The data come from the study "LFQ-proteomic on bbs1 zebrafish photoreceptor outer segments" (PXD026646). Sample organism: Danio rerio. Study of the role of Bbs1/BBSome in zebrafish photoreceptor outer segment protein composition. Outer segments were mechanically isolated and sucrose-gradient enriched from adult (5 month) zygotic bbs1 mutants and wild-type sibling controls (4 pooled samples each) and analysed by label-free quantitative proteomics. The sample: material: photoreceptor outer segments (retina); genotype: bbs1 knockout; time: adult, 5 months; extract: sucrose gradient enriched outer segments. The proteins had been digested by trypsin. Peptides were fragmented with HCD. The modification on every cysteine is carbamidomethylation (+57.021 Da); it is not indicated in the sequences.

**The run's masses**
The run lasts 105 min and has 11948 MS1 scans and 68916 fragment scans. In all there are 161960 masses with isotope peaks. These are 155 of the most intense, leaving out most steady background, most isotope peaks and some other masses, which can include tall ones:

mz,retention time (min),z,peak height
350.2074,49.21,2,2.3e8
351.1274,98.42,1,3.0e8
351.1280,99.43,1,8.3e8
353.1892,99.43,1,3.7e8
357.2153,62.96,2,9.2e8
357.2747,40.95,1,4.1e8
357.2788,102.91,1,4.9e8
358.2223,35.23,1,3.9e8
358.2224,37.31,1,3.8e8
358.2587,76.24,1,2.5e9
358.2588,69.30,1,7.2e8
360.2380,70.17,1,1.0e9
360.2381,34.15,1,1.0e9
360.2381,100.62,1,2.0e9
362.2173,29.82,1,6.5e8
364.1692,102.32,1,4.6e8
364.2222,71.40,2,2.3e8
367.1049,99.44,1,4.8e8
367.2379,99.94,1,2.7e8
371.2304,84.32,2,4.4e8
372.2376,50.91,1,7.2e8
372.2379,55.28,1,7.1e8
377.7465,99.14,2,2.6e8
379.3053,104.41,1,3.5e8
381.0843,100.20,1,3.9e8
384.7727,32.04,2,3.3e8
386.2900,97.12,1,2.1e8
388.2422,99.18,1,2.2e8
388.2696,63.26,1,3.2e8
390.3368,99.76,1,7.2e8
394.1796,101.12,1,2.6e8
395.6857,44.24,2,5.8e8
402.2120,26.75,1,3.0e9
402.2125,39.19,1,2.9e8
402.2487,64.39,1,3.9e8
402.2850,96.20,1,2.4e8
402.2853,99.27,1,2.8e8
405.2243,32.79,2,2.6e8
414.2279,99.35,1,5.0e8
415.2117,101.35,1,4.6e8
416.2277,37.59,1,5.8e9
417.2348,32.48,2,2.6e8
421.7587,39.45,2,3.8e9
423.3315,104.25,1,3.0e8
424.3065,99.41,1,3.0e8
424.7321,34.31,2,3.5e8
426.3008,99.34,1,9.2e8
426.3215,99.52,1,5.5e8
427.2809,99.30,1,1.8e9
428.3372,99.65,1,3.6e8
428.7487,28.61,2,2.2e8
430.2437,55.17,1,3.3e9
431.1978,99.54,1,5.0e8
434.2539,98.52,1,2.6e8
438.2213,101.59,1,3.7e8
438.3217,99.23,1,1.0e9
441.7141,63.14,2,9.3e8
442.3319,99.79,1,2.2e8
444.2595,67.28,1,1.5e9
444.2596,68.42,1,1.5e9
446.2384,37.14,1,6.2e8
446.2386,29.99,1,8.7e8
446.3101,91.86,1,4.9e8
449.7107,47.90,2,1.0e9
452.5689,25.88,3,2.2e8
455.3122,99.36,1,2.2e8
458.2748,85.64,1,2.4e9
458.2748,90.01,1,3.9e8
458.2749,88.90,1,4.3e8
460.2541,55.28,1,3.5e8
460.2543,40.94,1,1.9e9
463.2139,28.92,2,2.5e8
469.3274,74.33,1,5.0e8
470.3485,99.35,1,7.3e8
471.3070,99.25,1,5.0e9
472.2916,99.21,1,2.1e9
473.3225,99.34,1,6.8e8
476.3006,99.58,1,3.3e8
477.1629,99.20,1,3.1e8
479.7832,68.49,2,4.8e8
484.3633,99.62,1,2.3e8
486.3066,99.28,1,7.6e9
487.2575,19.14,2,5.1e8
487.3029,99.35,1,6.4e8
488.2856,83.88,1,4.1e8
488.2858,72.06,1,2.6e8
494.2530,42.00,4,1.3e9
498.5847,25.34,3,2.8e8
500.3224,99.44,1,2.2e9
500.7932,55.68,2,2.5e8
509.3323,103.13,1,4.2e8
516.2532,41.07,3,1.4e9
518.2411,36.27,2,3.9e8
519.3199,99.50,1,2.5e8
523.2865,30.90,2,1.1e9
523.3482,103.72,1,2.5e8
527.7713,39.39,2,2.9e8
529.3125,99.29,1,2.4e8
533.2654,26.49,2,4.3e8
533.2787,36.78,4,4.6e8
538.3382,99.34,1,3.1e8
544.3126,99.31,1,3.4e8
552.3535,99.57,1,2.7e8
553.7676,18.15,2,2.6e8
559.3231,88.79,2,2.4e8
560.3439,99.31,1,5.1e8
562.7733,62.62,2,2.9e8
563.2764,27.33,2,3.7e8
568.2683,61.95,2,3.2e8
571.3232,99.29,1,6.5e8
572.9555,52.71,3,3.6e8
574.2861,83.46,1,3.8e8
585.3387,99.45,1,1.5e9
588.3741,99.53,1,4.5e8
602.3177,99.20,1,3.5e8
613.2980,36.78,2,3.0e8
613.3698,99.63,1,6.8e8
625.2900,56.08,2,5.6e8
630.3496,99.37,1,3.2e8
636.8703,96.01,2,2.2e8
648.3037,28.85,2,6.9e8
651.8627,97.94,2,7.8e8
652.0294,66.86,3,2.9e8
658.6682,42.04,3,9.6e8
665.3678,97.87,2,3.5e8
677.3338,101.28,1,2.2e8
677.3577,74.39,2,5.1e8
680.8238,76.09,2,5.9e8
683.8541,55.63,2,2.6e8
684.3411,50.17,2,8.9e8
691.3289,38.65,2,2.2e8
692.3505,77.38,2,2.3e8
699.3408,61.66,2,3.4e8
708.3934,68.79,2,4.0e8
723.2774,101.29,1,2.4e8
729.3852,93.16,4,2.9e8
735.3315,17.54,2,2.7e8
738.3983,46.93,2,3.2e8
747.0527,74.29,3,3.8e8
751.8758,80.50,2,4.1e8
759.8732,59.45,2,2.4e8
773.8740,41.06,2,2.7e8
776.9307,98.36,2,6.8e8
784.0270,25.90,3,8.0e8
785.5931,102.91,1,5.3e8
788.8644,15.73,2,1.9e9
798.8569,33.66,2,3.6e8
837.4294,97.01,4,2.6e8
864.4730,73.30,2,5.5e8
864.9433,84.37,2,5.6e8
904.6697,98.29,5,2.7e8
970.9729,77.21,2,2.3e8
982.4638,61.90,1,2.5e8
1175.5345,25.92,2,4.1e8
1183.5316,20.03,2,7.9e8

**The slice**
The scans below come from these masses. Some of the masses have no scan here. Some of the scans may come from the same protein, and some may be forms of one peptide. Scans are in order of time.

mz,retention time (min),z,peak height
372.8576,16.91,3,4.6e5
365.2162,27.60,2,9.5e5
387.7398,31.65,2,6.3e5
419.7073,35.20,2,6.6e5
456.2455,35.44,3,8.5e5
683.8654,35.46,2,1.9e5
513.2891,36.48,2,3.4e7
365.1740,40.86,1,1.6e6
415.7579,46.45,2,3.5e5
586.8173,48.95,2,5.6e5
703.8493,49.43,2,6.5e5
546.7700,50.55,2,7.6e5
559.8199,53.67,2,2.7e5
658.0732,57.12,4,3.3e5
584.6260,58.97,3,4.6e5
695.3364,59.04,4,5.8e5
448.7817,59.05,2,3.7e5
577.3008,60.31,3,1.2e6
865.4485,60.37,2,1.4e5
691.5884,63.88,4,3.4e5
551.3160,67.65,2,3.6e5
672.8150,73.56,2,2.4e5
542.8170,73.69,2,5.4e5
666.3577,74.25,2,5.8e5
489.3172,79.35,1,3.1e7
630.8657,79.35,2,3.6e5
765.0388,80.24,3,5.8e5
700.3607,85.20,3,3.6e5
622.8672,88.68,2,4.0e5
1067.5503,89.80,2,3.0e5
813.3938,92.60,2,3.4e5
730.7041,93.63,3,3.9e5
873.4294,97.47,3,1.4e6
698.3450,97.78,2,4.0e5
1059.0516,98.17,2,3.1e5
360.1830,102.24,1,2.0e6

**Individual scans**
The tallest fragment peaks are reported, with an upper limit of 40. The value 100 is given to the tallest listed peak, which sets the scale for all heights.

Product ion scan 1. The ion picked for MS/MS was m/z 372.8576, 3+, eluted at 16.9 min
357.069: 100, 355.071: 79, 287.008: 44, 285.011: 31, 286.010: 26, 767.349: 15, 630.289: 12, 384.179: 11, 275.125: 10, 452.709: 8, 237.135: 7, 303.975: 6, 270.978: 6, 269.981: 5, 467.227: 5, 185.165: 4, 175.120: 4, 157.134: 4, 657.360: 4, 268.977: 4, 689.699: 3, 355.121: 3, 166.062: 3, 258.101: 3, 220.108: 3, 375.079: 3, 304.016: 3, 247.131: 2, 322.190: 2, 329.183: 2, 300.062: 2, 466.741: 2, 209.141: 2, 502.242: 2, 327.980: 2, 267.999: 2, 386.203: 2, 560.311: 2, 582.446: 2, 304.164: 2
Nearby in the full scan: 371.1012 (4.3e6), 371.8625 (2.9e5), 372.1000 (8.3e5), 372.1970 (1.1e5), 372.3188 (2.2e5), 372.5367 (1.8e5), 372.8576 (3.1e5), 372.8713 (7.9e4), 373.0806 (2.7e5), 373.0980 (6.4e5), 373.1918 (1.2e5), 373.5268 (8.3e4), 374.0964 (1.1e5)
Fragment ions: y1+ +R at 175.120, y2+ +E at 304.164, y3+ +Y at 467.227, y4+ +Y at 630.289, y5+ +H at 767.349, y5++ at 384.179, y6++ +H at 452.709, y7++ +V at 502.242, a2+ at 185.165
Candidates, best first:
  IVHHYYER	0.90
Source protein: Coiled-coil domain-containing protein 134 (ccdc134, A0A0G2KTT4)

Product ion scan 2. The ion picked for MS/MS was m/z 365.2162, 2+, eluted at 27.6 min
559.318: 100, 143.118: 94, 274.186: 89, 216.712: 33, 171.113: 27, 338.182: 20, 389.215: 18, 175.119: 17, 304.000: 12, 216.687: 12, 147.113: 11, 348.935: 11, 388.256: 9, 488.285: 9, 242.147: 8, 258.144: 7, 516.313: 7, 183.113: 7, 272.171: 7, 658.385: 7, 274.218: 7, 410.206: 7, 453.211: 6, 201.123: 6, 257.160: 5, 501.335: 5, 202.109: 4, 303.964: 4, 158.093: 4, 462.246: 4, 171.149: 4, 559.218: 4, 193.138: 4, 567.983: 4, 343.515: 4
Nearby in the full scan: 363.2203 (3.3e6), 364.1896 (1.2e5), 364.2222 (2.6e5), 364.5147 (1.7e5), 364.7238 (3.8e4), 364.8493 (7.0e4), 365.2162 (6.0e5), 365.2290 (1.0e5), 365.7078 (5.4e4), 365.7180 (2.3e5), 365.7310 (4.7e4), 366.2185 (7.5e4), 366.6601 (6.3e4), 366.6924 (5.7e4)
Fragment ions: y1+ +R at 175.119, y2+ +V at 274.186, y3+ +D at 389.215, y4+ +V at 488.285, y5+ +A at 559.318, y6+ +V at 658.385, b2+ +AV at 171.113, b3+ +A at 242.147, y1-NH3+ at 158.093, y2-NH3+ at 257.160, a2+ at 143.118
Candidates, best first:
  AVAVDVR	0.99
Source protein: Prolow-density lipoprotein receptor-related protein 1 isoform X1 (lrp1aa, A0AC58GRC7)

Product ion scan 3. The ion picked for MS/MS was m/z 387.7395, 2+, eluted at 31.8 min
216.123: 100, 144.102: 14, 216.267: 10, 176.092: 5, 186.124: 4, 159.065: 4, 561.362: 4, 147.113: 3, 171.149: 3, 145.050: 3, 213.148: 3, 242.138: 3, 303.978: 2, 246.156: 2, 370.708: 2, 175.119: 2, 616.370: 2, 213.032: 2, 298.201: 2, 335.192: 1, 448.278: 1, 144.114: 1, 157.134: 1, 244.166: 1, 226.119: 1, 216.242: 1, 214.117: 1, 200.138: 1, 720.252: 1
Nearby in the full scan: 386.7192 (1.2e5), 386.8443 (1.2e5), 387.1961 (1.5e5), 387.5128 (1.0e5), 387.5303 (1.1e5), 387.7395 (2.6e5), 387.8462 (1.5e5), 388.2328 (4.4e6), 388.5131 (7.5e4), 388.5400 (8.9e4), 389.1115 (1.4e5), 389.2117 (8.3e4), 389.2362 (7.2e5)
Fragment ions: y1+ +K at 147.113, y3+ +TS at 335.192, y4+ +L at 448.278, y5+ +L at 561.362, b2+ +NV at 214.117, a2+ at 186.124
Candidates, best first:
  NVLLTSK	0.75
  other	0.25
Source protein: Prolow-density lipoprotein receptor-related protein 1 isoform X1 (lrp1aa, A0AC58GRC7), if the peptide is right

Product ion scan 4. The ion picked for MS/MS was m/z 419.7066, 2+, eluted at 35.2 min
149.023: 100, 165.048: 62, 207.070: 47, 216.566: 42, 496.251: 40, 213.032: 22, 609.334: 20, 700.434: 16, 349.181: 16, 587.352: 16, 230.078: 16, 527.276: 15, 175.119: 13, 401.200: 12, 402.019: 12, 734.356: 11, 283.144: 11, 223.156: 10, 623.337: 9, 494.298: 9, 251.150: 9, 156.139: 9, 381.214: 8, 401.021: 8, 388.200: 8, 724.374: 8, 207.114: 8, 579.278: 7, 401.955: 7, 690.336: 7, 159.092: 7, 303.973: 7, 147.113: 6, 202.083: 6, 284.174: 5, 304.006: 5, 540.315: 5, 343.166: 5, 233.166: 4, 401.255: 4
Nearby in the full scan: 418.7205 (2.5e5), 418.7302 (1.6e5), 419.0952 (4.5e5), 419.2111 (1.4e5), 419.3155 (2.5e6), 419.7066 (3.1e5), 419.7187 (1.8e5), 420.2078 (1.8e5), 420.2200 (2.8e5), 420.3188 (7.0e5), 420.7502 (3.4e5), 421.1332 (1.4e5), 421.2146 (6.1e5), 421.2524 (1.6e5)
Fragment ions: y1+ +R at 175.119, y3+ +SS at 349.181, y4+ +F at 496.251, y5+ +L at 609.334, y6+ +D at 724.374, b2+ +ND at 230.078, b3+ +L at 343.166, a2+ at 202.083
Candidates, best first:
  NDLFSSR	0.99
Source protein: Epimerase family protein SDR39U1 (sdr39u1, Q08C46)

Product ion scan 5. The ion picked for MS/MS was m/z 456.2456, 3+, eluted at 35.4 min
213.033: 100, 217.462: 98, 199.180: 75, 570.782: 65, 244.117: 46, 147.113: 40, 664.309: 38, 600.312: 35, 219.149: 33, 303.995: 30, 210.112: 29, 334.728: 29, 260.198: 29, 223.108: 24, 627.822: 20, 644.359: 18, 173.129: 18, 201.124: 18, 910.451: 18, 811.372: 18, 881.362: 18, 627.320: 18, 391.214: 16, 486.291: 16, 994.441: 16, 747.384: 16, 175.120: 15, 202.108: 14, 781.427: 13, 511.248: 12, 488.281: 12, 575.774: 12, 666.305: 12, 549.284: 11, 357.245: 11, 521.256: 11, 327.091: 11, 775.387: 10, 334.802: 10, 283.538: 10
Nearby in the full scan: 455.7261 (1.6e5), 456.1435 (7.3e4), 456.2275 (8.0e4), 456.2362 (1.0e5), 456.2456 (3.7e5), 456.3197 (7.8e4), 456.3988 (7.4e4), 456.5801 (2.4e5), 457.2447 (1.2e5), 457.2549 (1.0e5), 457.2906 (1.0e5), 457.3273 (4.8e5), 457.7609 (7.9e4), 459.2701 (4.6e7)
Fragment ions: y1+ +K at 147.113, y2+ +I at 260.198, y4+ +PE at 486.291, y6+ +SA at 644.359, y7+ +H at 781.427, y7++ at 391.214, y8+ +E at 910.451, y10++ +TE at 570.782, y11++ +L at 627.320, y9-H2O++ at 511.248, a2+ at 199.180, y11++ iso1 at 627.822
Candidates, best first:
  LLTEEHSAPEIK	0.99
Source protein: Rap1 GTPase-GDP dissociation stimulator 1 isoform X1 (rap1gds1, A0AC58G1P4)

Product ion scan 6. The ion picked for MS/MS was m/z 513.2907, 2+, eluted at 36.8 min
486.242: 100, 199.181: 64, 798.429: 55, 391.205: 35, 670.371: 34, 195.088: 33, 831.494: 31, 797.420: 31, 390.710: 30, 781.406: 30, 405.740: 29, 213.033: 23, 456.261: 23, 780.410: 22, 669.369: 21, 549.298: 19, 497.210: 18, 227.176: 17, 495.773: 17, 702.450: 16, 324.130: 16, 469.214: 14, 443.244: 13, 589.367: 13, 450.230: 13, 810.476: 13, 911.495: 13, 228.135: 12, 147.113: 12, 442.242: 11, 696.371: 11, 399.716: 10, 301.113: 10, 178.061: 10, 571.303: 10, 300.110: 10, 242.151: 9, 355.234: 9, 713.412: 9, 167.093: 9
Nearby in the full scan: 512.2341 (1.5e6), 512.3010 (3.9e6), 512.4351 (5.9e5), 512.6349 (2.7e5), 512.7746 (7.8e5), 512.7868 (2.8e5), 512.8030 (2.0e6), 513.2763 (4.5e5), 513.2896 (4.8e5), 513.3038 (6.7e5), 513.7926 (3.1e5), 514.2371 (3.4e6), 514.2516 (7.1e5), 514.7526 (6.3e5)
Fragment ions: y5+ at 589.367, y6+ +I at 702.450, y7+ +E at 831.494, b2+ +GH at 195.088, b3+ +E at 324.130, a2+ at 167.093
Candidates, best first:
  GHEITLISR	0.90
Source protein: Epimerase family protein SDR39U1 (sdr39u1, Q08C46)
Likely also present: LNTFVTSSR (2+), giving b2+ at 228.135, y4+ at 450.230, y5+ at 549.298, y6+ at 696.371, y7+ at 797.420

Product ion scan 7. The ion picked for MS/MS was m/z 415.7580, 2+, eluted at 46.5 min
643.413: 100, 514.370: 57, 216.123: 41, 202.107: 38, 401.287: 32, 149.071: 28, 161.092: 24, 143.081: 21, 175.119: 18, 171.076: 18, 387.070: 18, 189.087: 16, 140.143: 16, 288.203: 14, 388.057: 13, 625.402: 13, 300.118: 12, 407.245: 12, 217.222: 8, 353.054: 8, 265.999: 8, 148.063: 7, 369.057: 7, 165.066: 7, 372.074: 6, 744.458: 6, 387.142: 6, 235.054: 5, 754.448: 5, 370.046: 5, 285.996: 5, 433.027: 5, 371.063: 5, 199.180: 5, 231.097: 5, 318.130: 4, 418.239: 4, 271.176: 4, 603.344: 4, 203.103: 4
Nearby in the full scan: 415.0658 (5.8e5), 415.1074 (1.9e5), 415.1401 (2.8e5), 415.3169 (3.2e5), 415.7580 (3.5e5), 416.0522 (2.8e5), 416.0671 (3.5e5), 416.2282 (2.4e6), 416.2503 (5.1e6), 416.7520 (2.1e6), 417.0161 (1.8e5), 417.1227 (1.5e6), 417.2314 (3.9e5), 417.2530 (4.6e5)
Fragment ions: y1+ +R at 175.119, y2+ +L at 288.203, y3+ +I at 401.287, y4+ +L at 514.370, y2-NH3+ at 271.176, b3-NH3+ at 300.118, p-NH3++ at 407.245
Candidates, best first:
  TQSLILR	0.30
  LSVIGSVR	0.25
  ISQTLLR	0.20
  other	0.25
The fragments do not clearly separate these candidates.

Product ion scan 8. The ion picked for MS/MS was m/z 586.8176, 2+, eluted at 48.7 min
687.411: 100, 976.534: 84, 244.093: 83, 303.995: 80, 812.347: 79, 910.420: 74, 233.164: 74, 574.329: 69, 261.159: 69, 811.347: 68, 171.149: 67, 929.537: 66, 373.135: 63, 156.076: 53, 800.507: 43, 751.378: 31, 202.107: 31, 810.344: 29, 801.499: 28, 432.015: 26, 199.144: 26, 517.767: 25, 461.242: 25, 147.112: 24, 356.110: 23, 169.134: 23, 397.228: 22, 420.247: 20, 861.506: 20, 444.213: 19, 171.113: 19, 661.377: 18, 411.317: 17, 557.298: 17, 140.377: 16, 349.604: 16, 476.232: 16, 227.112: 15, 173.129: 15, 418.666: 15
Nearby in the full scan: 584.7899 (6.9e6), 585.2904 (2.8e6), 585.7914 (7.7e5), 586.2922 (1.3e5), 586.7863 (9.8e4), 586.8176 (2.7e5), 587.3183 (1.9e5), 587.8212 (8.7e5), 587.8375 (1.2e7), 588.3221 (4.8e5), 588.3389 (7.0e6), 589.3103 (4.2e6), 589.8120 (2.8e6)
Fragment ions: y4+ at 461.242, y5+ +L at 574.329, y6+ +L at 687.411, y7+ +I at 800.507, y8+ +E at 929.537, b2+ +DQ at 244.093, b3+ +E at 373.135, y4-NH3+ at 444.213, y5-NH3+ at 557.298, b3-NH3+ at 356.110
Candidates, best first:
  DQEILLQTGR	0.99
Source protein: Rap1 GTPase-GDP dissociation stimulator 1 isoform X1 (rap1gds1, A0AC58G1P4)

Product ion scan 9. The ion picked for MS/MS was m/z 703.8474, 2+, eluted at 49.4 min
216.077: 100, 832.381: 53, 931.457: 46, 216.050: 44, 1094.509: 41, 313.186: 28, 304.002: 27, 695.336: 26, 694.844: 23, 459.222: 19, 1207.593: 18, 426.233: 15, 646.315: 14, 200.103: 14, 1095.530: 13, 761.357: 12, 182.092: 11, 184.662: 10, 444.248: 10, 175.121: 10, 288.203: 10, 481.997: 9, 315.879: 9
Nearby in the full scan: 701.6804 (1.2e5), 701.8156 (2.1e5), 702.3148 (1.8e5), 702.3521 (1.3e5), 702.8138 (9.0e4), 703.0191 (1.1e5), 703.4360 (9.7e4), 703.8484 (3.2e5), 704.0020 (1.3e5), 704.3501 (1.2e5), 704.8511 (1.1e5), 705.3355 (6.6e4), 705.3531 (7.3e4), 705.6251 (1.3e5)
Fragment ions: y1+ +R at 175.121, y2+ +I at 288.203, y5+ +DNE at 646.315, y6+ +D at 761.357, y7+ +A at 832.381, y8+ +V at 931.457, y9+ +Y at 1094.509, y10+ +L at 1207.593, b2+ +QA at 200.103, b3+ +L at 313.186, b2-H2O+ at 182.092, b4-NH3+ at 459.222, p-H2O++ at 694.844, p-NH3++ at 695.336
Candidates, best first:
  QALYVADDNEIR	0.99
Source protein: Prolow-density lipoprotein receptor-related protein 1 isoform X1 (lrp1aa, A0AC58GRC7)

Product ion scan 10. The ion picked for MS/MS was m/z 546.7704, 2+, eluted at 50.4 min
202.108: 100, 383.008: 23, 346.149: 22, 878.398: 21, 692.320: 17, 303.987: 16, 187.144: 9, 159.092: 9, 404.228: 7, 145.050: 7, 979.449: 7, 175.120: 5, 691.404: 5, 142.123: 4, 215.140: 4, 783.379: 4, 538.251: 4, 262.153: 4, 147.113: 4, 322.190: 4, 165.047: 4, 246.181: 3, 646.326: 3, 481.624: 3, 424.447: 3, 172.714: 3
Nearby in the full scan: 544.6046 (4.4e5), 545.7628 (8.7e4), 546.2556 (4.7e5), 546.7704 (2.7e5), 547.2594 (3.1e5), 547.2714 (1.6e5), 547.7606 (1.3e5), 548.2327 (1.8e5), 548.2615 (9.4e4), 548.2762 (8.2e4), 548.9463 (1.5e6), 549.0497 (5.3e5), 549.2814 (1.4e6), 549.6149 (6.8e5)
Fragment ions: y1+ +R at 175.120, y2+ +S at 262.153, y6+ at 692.320, y7+ +W at 878.398, y8+ +T at 979.449, b2+ +IT at 215.140, a2+ at 187.144, p-NH3++ at 538.251, Imm-W at 159.092
Candidates, best first:
  ITWSDVESR	0.99
Source protein: Epimerase family protein SDR39U1 (sdr39u1, Q08C46)

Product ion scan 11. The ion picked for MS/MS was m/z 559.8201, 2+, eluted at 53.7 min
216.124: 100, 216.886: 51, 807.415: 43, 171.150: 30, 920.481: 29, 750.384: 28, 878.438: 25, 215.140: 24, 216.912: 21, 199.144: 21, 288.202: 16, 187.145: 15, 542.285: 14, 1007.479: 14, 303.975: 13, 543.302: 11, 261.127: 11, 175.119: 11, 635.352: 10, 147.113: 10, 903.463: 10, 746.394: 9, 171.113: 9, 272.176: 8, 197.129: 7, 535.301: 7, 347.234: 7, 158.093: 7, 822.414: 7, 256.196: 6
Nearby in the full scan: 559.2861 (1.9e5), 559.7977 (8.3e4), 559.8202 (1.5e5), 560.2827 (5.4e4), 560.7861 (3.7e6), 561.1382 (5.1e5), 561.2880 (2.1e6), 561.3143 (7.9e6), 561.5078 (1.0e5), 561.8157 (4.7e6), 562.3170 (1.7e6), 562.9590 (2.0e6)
Fragment ions: y1+ +R at 175.119, y5+ at 535.301, y8+ +GGT at 750.384, y9+ +G at 807.415, y10+ +I at 920.481, b2+ +VV at 199.144, y1-NH3+ at 158.093, y10-NH3+ at 903.463, a2+ at 171.150
Candidates, best first:
  VVIGGGTGFVGR	0.90
Source protein: Epimerase family protein SDR39U1 (sdr39u1, Q08C46)

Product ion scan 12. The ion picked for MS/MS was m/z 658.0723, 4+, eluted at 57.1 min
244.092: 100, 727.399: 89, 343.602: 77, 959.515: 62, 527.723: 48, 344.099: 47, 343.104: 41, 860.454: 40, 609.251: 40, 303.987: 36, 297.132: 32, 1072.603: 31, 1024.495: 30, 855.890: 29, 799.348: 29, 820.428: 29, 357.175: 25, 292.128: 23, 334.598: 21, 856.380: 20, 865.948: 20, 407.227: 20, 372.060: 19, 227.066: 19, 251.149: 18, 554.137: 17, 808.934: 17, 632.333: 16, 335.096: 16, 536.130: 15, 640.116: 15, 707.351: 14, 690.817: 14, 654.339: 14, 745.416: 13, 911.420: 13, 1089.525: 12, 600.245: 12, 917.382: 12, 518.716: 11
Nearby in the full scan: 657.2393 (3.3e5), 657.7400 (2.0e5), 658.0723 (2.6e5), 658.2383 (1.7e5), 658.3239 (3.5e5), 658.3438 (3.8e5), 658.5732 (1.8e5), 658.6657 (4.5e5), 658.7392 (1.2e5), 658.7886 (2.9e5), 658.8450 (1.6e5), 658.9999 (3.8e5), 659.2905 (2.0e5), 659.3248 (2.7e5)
Fragment ions: y3+ +PYK at 407.227, y5+ +YH at 707.351, y6+ +L at 820.428, b15++ at 799.348, b16++ +L at 855.890
Candidates, best first:
  SSVEHLTTGM(ox)NHATDLVLYHPYK	0.60
  other	0.40
Source protein: Prolow-density lipoprotein receptor-related protein 1 isoform X1 (lrp1aa, A0AC58GRC7), if the peptide is right
Likely also present: DQIVDLTVGNNK (2+), giving b2+ at 244.092, b3+ at 357.175, y6+ at 632.333, y7+ at 745.416, y9+ at 959.515, y10+ at 1072.603

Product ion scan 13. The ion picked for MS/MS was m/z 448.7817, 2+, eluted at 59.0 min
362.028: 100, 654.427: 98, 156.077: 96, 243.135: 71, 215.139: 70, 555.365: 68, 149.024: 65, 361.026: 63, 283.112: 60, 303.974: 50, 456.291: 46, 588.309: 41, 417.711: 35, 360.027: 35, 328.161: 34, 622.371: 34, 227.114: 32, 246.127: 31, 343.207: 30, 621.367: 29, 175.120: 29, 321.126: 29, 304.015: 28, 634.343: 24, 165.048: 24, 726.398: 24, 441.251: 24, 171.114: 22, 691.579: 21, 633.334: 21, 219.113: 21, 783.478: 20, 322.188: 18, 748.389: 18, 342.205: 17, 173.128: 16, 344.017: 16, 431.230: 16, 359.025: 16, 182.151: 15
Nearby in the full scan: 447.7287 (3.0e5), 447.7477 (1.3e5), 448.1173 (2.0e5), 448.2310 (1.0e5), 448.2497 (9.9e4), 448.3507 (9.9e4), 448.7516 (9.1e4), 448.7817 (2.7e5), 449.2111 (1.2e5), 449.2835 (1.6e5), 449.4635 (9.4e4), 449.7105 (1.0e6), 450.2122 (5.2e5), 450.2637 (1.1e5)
Fragment ions: y1+ +R at 175.120, y3+ +PA at 343.207, y4+ +L at 456.291, y5+ +V at 555.365, y6+ +V at 654.427, y7+ +E at 783.478, b2+ +LE at 243.135, b3+ +V at 342.205, a2+ at 215.139
Candidates, best first:
  LEVVLPAR	0.99
Source protein: Prolow-density lipoprotein receptor-related protein 1 isoform X1 (lrp1aa, A0AC58GRC7)

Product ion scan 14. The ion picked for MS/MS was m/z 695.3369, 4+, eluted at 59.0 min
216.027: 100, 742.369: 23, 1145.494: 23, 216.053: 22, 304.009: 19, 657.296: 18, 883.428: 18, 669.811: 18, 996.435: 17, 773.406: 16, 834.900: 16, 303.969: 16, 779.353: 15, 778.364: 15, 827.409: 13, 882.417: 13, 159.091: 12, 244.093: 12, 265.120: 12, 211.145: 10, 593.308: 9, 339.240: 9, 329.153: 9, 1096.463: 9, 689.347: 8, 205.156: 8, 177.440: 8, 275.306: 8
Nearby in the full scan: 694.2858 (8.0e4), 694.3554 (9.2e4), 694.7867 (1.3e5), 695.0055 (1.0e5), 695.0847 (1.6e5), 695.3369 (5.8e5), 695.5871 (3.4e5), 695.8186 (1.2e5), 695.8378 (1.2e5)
Fragment ions: y5+ at 657.296, y5++ at 329.153, y9+ at 1145.494, y12++ +PIK at 742.369, y14++ +NA at 834.900, b9+ at 996.435, internal PIK at 339.240
Candidates, best first:
  SVHLSDENNLNAPIKPFEDPEHM(ox)K at M+1	0.60
  other	0.40
Source protein: Prolow-density lipoprotein receptor-related protein 1 isoform X1 (lrp1aa, A0AC58GRC7), if the peptide is right

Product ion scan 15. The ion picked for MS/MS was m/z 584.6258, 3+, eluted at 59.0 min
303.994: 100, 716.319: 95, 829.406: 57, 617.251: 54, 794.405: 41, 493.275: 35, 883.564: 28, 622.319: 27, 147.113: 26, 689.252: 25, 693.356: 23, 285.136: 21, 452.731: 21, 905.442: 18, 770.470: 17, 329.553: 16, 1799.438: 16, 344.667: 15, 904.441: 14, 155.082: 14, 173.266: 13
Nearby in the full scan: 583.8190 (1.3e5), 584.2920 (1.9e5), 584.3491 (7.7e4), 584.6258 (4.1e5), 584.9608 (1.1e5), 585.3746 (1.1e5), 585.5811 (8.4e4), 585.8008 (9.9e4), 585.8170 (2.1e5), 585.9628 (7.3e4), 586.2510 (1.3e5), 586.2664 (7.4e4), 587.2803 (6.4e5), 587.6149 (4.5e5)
Fragment ions: y1+ +K at 147.113, y4+ +AFQ at 493.275, y5+ +E at 622.319, y6+ +A at 693.356, y7+ +T at 794.405, b5+ at 617.251, b6+ +V at 716.319, b7+ +L at 829.406, y8-NH3+ at 905.442, y8-H2O++ at 452.731
Candidates, best first:
  TERDDVLQTAEAFQK at M+1	0.99
Source protein: Coiled-coil domain-containing protein 134 (ccdc134, A0A0G2KTT4)

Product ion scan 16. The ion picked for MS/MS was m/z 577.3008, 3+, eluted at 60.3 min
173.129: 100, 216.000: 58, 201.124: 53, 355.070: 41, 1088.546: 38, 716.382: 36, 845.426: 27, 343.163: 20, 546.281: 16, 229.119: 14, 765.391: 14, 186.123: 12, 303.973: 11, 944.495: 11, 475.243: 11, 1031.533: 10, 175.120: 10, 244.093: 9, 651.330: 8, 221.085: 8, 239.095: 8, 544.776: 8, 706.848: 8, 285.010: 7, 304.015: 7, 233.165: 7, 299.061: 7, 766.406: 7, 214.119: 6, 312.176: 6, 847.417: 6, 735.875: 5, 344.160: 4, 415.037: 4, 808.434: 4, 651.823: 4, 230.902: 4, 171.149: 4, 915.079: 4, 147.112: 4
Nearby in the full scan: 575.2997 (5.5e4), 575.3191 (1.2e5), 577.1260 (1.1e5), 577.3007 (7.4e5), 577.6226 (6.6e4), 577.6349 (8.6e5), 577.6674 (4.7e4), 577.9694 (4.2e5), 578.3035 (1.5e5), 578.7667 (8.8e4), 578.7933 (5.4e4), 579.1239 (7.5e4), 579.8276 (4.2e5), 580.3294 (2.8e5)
Fragment ions: y1+ +R at 175.120, y2+ +H at 312.176, y3+ +Y at 475.243, y4+ +A at 546.281, y6+ +GL at 716.382, y7+ +E at 845.426, y8+ +V at 944.495, y9+ +S at 1031.533, y10+ +G at 1088.546, y10++ at 544.776, y12++ +NV at 651.330, y14++ +VE at 765.391, b2+ +TV at 201.124, y13-H2O++ at 706.848, a2+ at 173.129, internal NV-CO at 186.123, internal NV at 214.119, internal VE at 229.119, internal EN at 244.093, internal VEN at 343.163
Candidates, best first:
  TVVENVGSVEGLAYHR	0.99
Source protein: Prolow-density lipoprotein receptor-related protein 1 isoform X1 (lrp1aa, A0AC58GRC7)

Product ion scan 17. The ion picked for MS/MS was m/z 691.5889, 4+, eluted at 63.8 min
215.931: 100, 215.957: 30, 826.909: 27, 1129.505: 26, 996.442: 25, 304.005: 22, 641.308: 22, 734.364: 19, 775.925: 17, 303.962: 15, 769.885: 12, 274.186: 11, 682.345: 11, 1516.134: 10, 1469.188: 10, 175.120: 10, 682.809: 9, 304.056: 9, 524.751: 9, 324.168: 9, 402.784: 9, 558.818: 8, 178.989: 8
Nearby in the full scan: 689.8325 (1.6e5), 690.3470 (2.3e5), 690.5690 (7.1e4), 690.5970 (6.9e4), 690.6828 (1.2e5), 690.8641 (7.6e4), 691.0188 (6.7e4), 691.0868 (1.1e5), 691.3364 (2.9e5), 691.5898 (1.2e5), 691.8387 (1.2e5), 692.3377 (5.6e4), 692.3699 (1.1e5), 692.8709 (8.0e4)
Fragment ions: y5+ at 641.308, y9+ at 1129.505, y12++ +PIK at 734.364, y13++ +A at 769.885, y14++ +N at 826.909, b3+ +SVH at 324.168, b9+ at 996.442
Candidates, best first:
  SVHLSDENNLNAPIKPFEDPEHMK at M+2	0.90
Source protein: Prolow-density lipoprotein receptor-related protein 1 isoform X1 (lrp1aa, A0AC58GRC7)

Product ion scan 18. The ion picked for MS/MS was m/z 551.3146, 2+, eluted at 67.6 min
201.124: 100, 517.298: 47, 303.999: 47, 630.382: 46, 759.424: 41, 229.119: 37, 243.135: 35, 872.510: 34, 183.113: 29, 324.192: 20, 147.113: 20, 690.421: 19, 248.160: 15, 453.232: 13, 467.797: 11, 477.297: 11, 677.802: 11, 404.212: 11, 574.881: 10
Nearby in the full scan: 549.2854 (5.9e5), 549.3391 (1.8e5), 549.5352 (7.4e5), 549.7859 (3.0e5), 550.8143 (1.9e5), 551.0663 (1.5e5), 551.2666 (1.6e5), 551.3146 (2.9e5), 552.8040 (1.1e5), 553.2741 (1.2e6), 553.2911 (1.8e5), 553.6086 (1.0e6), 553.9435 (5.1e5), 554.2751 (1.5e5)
Fragment ions: y1+ +K at 147.113, y3+ +QE at 404.212, y4+ +L at 517.298, y5+ +I at 630.382, y6+ +E at 759.424, y7+ +L at 872.510, b2+ +EV at 229.119, b3-H2O+ at 324.192, b4-H2O+ at 453.232, a2+ at 201.124, internal LE at 243.135
Candidates, best first:
  EVLEILQEK at M+1	0.99
Source protein: Glutamate--cysteine ligase (gclc, Q6NV35)

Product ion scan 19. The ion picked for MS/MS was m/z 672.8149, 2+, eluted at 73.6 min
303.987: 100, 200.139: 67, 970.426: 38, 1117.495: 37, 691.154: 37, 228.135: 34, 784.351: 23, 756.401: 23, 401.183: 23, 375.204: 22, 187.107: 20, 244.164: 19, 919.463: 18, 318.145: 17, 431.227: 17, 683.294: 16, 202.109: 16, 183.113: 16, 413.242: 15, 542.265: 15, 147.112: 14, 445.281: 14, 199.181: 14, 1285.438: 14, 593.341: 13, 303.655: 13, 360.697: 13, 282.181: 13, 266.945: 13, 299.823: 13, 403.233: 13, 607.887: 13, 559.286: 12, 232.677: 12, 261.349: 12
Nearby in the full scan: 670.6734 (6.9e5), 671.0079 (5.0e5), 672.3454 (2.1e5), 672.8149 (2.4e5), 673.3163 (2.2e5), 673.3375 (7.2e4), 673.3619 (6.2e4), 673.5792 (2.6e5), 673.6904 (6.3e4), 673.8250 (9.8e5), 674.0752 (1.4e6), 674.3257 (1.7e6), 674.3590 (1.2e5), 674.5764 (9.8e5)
Fragment ions: y1+ +K at 147.112, y6+ at 683.294, y7+ +T at 784.351, y8+ +W at 970.426, y9+ +F at 1117.495, b2+ +NL at 228.135, b3+ +F at 375.204, a2+ at 200.139
Candidates, best first:
  NLFWTSYDGNK	0.99
Source protein: Prolow-density lipoprotein receptor-related protein 1 isoform X1 (lrp1aa, A0AC58GRC7)

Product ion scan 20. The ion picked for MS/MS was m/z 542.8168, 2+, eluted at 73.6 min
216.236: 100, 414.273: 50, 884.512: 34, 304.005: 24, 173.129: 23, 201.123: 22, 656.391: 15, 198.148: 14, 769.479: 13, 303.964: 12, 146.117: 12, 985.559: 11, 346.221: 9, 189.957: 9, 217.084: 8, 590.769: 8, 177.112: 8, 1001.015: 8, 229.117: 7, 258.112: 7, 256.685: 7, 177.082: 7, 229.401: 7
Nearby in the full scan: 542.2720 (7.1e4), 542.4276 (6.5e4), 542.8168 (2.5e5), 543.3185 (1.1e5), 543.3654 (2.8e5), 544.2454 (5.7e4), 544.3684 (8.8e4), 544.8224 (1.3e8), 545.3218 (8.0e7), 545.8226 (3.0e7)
Fragment ions: y4+ at 414.273, y6+ +EI at 656.391, y7+ +L at 769.479, y8+ +D at 884.512, y9+ +T at 985.559, b2+ +VT at 201.123, a2+ at 173.129, internal TD at 217.084, internal DL at 229.117
Candidates, best first:
  VTDLEIPGLK	0.99
Source protein: Prolow-density lipoprotein receptor-related protein 1 isoform X1 (lrp1aa, A0AC58GRC7)

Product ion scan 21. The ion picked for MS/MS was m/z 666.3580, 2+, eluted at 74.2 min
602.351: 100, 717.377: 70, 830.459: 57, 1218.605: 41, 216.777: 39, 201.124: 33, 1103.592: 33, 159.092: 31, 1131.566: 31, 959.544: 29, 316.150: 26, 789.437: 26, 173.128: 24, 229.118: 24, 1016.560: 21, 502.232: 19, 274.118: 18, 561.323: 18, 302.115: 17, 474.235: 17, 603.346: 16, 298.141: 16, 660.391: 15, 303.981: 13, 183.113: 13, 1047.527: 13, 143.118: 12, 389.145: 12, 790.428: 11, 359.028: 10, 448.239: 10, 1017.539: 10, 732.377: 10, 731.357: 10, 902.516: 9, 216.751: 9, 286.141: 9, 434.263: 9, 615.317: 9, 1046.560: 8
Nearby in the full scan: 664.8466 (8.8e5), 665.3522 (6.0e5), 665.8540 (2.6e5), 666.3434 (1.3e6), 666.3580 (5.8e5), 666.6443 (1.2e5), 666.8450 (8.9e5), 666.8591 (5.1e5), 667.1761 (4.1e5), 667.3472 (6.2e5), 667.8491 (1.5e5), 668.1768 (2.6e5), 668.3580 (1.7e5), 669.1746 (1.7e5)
Fragment ions: y4+ at 448.239, y5+ +L at 561.323, y6+ +V at 660.391, y7+ +E at 789.437, y8+ +L at 902.516, y9+ +G at 959.544, y10+ +S at 1046.560, y11+ +G at 1103.592, y12+ +D at 1218.605, b2+ +LD at 229.118, b3+ +G at 286.141, a2+ at 201.124, internal LDS-H2O at 298.141, internal LDS at 316.150
Candidates, best first:
  LDGSGLEVLDSVK	0.99
Source protein: Prolow-density lipoprotein receptor-related protein 1 isoform X1 (lrp1aa, A0AC58GRC7)

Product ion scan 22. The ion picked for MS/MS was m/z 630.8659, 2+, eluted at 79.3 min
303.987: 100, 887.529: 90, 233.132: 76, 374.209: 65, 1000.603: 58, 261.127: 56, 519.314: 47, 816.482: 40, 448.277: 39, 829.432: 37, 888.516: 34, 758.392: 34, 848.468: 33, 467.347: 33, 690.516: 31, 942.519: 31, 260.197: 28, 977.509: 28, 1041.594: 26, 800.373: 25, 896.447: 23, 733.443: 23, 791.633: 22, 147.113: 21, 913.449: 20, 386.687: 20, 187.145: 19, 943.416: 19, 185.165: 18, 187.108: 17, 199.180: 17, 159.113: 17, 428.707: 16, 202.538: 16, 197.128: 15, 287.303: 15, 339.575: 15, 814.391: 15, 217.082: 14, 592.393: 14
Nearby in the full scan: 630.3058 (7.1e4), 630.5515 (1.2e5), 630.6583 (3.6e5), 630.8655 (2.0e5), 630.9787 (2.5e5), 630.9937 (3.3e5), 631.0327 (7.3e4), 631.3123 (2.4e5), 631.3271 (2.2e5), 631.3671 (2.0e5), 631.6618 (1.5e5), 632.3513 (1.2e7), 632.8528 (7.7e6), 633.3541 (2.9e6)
Fragment ions: y1+ +K at 147.113, y2+ +L at 260.197, y8+ at 816.482, y9+ +A at 887.529, y10+ +L at 1000.603, b2+ +M(ox)L at 261.127, b3+ +L at 374.209, b2-CH4SO+ at 197.128, a2+ at 233.132
Candidates, best first:
  M(ox)LLAGVSDVVLK	0.90
Source protein: Rap1 GTPase-GDP dissociation stimulator 1 isoform X1 (rap1gds1, A0AC58G1P4)
Likely also present: VSQNHSFLEDTLASTIK (3+), giving b2+ at 187.108, y4+ at 448.277, y5+ at 519.314, y7+ at 733.443, b7+ at 800.373, y8+ at 848.468, b8+ at 913.449, y9+ at 977.509

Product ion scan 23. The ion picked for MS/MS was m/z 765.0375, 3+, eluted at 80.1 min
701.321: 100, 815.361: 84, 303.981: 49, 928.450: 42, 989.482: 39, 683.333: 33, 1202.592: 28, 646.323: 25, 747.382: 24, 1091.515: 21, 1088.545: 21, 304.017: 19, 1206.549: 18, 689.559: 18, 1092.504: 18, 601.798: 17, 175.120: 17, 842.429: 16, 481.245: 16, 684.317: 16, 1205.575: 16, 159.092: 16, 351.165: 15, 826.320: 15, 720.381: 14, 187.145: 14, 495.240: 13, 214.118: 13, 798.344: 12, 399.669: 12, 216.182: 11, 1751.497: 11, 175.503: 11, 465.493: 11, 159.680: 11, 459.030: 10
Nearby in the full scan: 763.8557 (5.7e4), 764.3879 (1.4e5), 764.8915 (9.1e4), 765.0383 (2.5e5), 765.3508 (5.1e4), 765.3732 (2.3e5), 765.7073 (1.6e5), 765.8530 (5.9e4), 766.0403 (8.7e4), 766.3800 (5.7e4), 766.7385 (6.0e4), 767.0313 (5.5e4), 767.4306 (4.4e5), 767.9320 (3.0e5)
Fragment ions: y1+ +R at 175.120, y6+ at 701.321, y6++ at 351.165, y7+ +N at 815.361, y8+ +L at 928.450, y9+ +Y at 1091.515, y10+ +N at 1205.575, b9+ at 842.429, b10+ +F at 989.482, b10++ at 495.240, b11+ +V at 1088.545, b12+ +N at 1202.592, b12++ at 601.798, b13++ +Y at 683.333, y7-NH3+ at 798.344, y7-NH3++ at 399.669, internal VN at 214.118
Candidates, best first:
  VAGHSLGYGFVNYLNPNDAER	0.90
Source protein: ELAV-like protein 1a isoform X1 (elavl1a, A0AC58GEJ1)

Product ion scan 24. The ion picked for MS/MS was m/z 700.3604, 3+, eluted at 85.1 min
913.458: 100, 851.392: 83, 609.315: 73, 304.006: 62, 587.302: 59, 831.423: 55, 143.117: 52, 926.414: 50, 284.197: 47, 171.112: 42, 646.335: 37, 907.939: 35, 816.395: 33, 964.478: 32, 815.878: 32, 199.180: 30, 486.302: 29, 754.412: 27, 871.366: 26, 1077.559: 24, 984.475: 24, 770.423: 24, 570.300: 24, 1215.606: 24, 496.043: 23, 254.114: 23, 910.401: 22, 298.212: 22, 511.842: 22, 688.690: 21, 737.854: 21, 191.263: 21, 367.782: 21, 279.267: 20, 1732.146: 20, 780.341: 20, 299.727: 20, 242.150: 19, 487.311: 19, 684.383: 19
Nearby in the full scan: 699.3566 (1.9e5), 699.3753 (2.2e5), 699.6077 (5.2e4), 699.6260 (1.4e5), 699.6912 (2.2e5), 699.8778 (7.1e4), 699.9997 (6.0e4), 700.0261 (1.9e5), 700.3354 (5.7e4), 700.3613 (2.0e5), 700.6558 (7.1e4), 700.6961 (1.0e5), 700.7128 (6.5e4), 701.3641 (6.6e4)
Fragment ions: y5+ at 587.302, y7+ +PF at 831.423, y14++ at 815.878, y15++ +A at 851.392, y16++ +I at 907.939, y17++ +L at 964.478, b2+ +AV at 171.112, b3+ +L at 284.197, a2+ at 143.117, internal LIA at 298.212
Candidates, best first:
  AVLIAANMRPDDPFPLDDK at M+1	0.90
Source protein: Coiled-coil domain-containing protein 134 (ccdc134, A0A0G2KTT4)

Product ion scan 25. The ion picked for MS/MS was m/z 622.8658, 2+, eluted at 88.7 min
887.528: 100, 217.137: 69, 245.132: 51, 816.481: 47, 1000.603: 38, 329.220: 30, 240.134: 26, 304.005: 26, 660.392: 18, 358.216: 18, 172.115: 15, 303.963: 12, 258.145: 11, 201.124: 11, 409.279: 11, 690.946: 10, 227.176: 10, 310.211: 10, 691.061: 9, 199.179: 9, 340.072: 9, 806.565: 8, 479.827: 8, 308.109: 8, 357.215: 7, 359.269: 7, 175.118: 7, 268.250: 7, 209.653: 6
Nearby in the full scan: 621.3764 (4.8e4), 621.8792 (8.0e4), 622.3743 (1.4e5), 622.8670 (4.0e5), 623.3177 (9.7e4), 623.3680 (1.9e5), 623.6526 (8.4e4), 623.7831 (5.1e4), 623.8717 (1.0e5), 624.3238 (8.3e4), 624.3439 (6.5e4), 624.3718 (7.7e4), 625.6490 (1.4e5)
Relative to scan 22, the neutral mass is about 16.00 Da lighter. Shared peaks include scan 22's y8+, y9+ and y10+. Shifted by that mass: that scan's b2+ to 245.132, b3+ to 358.216.
Fragment ions: y3+ +VLK at 359.269, y6+ +SDV at 660.392, y8+ +GV at 816.481, y9+ +A at 887.528, y10+ +L at 1000.603, b2+ +ML at 245.132, b3+ +L at 358.216, a2+ at 217.137, internal LL-CO at 199.179, internal LL at 227.176
Candidates, best first:
  MLLAGVSDVVLK	0.90
Source protein: Rap1 GTPase-GDP dissociation stimulator 1 isoform X1 (rap1gds1, A0AC58G1P4)

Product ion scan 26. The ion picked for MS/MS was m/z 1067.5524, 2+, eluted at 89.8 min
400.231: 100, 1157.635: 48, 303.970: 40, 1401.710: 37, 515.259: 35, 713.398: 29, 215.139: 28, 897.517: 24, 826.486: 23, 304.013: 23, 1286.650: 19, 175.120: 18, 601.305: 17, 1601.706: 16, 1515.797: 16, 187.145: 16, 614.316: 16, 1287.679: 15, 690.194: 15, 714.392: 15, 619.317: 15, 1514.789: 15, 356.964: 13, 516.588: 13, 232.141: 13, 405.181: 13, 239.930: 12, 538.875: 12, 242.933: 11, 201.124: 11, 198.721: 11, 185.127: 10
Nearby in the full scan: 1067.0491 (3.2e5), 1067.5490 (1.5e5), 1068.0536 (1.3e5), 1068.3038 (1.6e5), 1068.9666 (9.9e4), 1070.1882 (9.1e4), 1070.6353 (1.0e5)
Fragment ions: y1+ +R at 175.120, y3+ +PQ at 400.231, y4+ +D at 515.259, y6+ +VV at 713.398, y7+ +I at 826.486, y8+ +A at 897.517, y10+ +PY at 1157.635, y12+ +DE at 1401.710, y13+ +I at 1514.789, b2+ +TL at 215.139, b6+ at 619.317, b6-H2O+ at 601.305, b7-H2O+ at 714.392, a2+ at 187.145, internal AI at 185.127, internal IS at 201.124, internal ISGM(ox) at 405.181, y13+ iso1 at 1515.797
Candidates, best first:
  TLISGM(ox)IDEPYAIVVDPQR at M+1	0.99
Source protein: Prolow-density lipoprotein receptor-related protein 1 isoform X1 (lrp1aa, A0AC58GRC7)

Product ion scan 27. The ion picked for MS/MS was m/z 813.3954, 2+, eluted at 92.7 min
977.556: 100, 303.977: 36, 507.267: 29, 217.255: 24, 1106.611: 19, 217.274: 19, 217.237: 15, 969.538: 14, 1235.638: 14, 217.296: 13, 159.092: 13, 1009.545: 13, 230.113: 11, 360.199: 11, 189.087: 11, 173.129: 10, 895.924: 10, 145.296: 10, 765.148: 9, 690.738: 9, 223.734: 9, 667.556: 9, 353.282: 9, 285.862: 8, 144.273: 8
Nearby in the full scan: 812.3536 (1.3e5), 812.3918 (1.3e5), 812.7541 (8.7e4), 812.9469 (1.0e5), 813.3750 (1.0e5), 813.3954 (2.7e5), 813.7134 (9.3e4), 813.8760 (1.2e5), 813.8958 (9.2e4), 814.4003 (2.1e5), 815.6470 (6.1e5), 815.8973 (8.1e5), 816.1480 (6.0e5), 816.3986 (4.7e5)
Fragment ions: y3+ +ANR at 360.199, y4+ +F at 507.267, y8+ at 977.556, y10+ +EE at 1235.638, b2+ +ST at 189.087
Candidates, best first:
  STSDEEPFLIFANR	0.90
Source protein: Prolow-density lipoprotein receptor-related protein 1 isoform X1 (lrp1aa, A0AC58GRC7)

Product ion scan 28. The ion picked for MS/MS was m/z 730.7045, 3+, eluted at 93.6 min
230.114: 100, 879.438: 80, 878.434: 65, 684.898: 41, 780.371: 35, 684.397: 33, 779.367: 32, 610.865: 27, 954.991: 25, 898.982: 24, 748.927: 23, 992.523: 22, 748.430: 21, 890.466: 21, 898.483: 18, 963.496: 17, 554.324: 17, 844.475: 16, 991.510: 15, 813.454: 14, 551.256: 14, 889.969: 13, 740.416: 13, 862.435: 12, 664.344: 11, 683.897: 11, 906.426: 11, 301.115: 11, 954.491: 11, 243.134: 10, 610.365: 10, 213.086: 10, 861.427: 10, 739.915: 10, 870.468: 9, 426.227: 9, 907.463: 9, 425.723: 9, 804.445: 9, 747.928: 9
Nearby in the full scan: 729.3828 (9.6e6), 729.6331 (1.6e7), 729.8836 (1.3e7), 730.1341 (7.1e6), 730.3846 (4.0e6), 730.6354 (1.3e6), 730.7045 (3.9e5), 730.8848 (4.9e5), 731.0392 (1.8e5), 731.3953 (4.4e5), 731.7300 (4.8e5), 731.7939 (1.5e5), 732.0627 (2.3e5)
Fragment ions: y8+ at 844.475, b8+ at 906.426, a8+ at 878.434, a8+ iso1 at 879.438
Candidates, best first:
  RTLDSGFEFQYPDLTSALK at M+2	0.60
  other	0.40
Source protein: Epimerase family protein SDR39U1 (sdr39u1, Q08C46), if the peptide is right

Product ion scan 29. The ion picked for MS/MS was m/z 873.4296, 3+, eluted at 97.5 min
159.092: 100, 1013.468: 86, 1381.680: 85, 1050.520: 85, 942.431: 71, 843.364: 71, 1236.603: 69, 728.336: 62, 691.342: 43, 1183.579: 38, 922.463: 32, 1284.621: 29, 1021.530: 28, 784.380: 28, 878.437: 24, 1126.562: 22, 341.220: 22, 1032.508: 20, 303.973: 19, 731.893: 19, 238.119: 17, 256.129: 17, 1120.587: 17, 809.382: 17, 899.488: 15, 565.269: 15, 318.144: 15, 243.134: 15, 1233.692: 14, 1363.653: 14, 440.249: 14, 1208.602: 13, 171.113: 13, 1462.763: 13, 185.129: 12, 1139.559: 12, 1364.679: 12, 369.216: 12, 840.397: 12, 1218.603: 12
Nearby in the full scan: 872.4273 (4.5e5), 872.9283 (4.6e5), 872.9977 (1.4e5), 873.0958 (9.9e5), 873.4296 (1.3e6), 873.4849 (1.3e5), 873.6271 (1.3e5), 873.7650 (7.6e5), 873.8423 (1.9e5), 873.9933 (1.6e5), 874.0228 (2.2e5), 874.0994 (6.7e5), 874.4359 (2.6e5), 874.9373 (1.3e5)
Fragment ions: y4+ at 565.269, y5+ +Y at 728.336, y6+ +D at 843.364, y7+ +V at 942.431, y8+ +A at 1013.468, y9+ +L at 1126.562, y10+ +G at 1183.579, y11+ +T at 1284.621, y12+ +P at 1381.680, y12++ at 691.342, y13++ +W at 784.380, b7+ at 809.382, b8+ +I at 922.463, b9+ +Q at 1050.520, b10+ +W at 1236.603, y12-H2O+ at 1363.653, b9-H2O+ at 1032.508, b10-H2O+ at 1218.603, a10+ at 1208.602, internal GL at 171.113, internal LA at 185.129, internal PTG-H2O at 238.119, internal PTG at 256.129, internal GLAV at 341.220, internal PTGL at 369.216, internal PTGLA at 440.249, Imm-W at 159.092
Candidates, best first:
  ETLVHDNIQWPTGLAVDYFNER at M+1	0.98
Source protein: Prolow-density lipoprotein receptor-related protein 1 isoform X1 (lrp1aa, A0AC58GRC7)

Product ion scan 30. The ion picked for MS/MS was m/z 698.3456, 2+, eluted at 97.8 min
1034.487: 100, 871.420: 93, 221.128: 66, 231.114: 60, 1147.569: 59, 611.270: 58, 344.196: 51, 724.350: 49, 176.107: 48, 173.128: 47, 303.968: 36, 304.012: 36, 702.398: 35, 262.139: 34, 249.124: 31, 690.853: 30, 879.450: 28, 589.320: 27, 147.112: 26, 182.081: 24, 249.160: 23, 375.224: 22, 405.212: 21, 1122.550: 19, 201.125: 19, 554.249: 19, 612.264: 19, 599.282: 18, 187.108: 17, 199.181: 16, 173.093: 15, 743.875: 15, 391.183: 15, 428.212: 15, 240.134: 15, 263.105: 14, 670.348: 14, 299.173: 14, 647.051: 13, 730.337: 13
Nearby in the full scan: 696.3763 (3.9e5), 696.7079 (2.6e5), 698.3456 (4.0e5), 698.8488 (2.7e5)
Fragment ions: y1+ +K at 147.112, y2+ +D at 262.139, y3+ +E at 391.183, y4+ +Y at 554.249, y5+ +G at 611.270, y6+ +L at 724.350, y7+ +F at 871.420, y8+ +Y at 1034.487, y9+ +L at 1147.569, b2+ +FT at 249.124, b2-H2O+ at 231.114, b3-H2O+ at 344.196, a2+ at 221.128
Candidates, best first:
  FTLYFLGYEDK	0.99
Source protein: Lactoylglutathione lyase (glo1, Q6P696)

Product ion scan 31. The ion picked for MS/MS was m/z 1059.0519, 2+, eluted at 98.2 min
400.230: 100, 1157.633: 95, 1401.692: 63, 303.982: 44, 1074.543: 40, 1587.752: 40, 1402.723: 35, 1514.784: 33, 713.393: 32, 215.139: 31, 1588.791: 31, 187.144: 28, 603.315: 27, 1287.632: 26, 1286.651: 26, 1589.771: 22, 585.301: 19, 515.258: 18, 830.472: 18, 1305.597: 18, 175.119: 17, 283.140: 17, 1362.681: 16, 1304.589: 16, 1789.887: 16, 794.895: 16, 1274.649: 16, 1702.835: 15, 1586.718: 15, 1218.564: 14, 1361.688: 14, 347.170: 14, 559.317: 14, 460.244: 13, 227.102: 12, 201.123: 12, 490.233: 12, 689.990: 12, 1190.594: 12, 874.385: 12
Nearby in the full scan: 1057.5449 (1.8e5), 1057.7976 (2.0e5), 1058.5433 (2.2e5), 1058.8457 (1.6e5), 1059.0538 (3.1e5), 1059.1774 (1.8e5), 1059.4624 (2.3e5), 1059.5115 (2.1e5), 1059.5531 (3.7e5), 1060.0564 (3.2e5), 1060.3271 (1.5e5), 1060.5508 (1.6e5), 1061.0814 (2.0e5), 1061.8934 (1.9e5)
Fragment ions: y1+ +R at 175.119, y3+ +PQ at 400.230, y4+ +D at 515.258, y6+ +VV at 713.393, y10+ at 1157.633, y12+ +DE at 1401.692, y13+ +I at 1514.784, y15+ +GM at 1702.835, y16+ +S at 1789.887, b2+ +TL at 215.139, b6+ at 603.315, b6-H2O+ at 585.301, a2+ at 187.144, internal IS at 201.123, internal EP at 227.102
Candidates, best first:
  TLISGMIDEPYAIVVDPQR	0.99
Source protein: Prolow-density lipoprotein receptor-related protein 1 isoform X1 (lrp1aa, A0AC58GRC7)

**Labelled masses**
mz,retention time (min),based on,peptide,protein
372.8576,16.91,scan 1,IVHHYYER,ccdc134
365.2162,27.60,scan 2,AVAVDVR,lrp1aa
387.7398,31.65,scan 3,NVLLTSK (uncertain),"lrp1aa, if the peptide is right"
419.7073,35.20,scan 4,NDLFSSR,sdr39u1
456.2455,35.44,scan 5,LLTEEHSAPEIK,rap1gds1
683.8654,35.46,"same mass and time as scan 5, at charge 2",LLTEEHSAPEIK,rap1gds1
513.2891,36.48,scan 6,GHEITLISR,sdr39u1
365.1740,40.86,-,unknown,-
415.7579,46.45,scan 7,TQSLILR (only a guess),-
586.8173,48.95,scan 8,DQEILLQTGR,rap1gds1
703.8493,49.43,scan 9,QALYVADDNEIR,lrp1aa
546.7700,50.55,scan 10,ITWSDVESR,sdr39u1
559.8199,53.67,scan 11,VVIGGGTGFVGR,sdr39u1
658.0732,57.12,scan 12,SSVEHLTTGM(ox)NHATDLVLYHPYK (uncertain),"lrp1aa, if the peptide is right"
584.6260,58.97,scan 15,TERDDVLQTAEAFQK at M+1,ccdc134
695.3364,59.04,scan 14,SVHLSDENNLNAPIKPFEDPEHM(ox)K at M+1 (uncertain),"lrp1aa, if the peptide is right"
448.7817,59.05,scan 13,LEVVLPAR,lrp1aa
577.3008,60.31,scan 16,TVVENVGSVEGLAYHR,lrp1aa
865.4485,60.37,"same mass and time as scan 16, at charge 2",TVVENVGSVEGLAYHR,lrp1aa
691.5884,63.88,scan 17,SVHLSDENNLNAPIKPFEDPEHMK at M+2,lrp1aa
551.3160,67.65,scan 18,EVLEILQEK at M+1,gclc
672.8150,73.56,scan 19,NLFWTSYDGNK,lrp1aa
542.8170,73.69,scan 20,VTDLEIPGLK,lrp1aa
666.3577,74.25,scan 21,LDGSGLEVLDSVK,lrp1aa
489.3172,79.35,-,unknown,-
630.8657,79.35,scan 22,M(ox)LLAGVSDVVLK,rap1gds1
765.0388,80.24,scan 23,VAGHSLGYGFVNYLNPNDAER,elavl1a
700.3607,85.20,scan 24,AVLIAANMRPDDPFPLDDK at M+1,ccdc134
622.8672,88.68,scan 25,MLLAGVSDVVLK,rap1gds1
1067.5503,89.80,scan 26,TLISGM(ox)IDEPYAIVVDPQR at M+1,lrp1aa
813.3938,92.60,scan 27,STSDEEPFLIFANR,lrp1aa
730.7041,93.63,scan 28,RTLDSGFEFQYPDLTSALK at M+2 (uncertain),"sdr39u1, if the peptide is right"
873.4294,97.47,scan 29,ETLVHDNIQWPTGLAVDYFNER at M+1,lrp1aa
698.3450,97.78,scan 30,FTLYFLGYEDK,glo1
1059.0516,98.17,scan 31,TLISGMIDEPYAIVVDPQR,lrp1aa
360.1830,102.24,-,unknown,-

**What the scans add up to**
- Scans 1, 15 and 24: 3 peptides of Coiled-coil domain-containing protein 134 (ccdc134, A0A0G2KTT4). These scans cover residues 79-97, 122-129 and 181-195 of its 226 residues.
- Scans 2, 9, 13, 16, 17, 19, 20, 21, 26, 27, 29 and 31: 11 peptides of Prolow-density lipoprotein receptor-related protein 1 isoform X1 (lrp1aa, A0AC58GRC7). These scans cover residues 23-30, 1694-1704, 1794-1806, 2231-2254, 2296-2311, 3042-3055, 3168-3174, 3886-3897, 3968-3977, 4013-4031 and 4056-4077 of its 4578 residues. Scans 3, 12 and 14 may belong here too.
- Scans 4, 6, 10 and 11: 4 peptides of Epimerase family protein SDR39U1 (sdr39u1, Q08C46). These scans cover residues 3-14, 24-32, 39-47 and 76-82 of its 301 residues. Scan 28 may belong here too.
- Scans 5, 8, 22 and 25: 3 peptides of Rap1 GTPase-GDP dissociation stimulator 1 isoform X1 (rap1gds1, A0AC58G1P4). These scans cover residues 102-111, 398-409 and 541-552 of its 607 residues.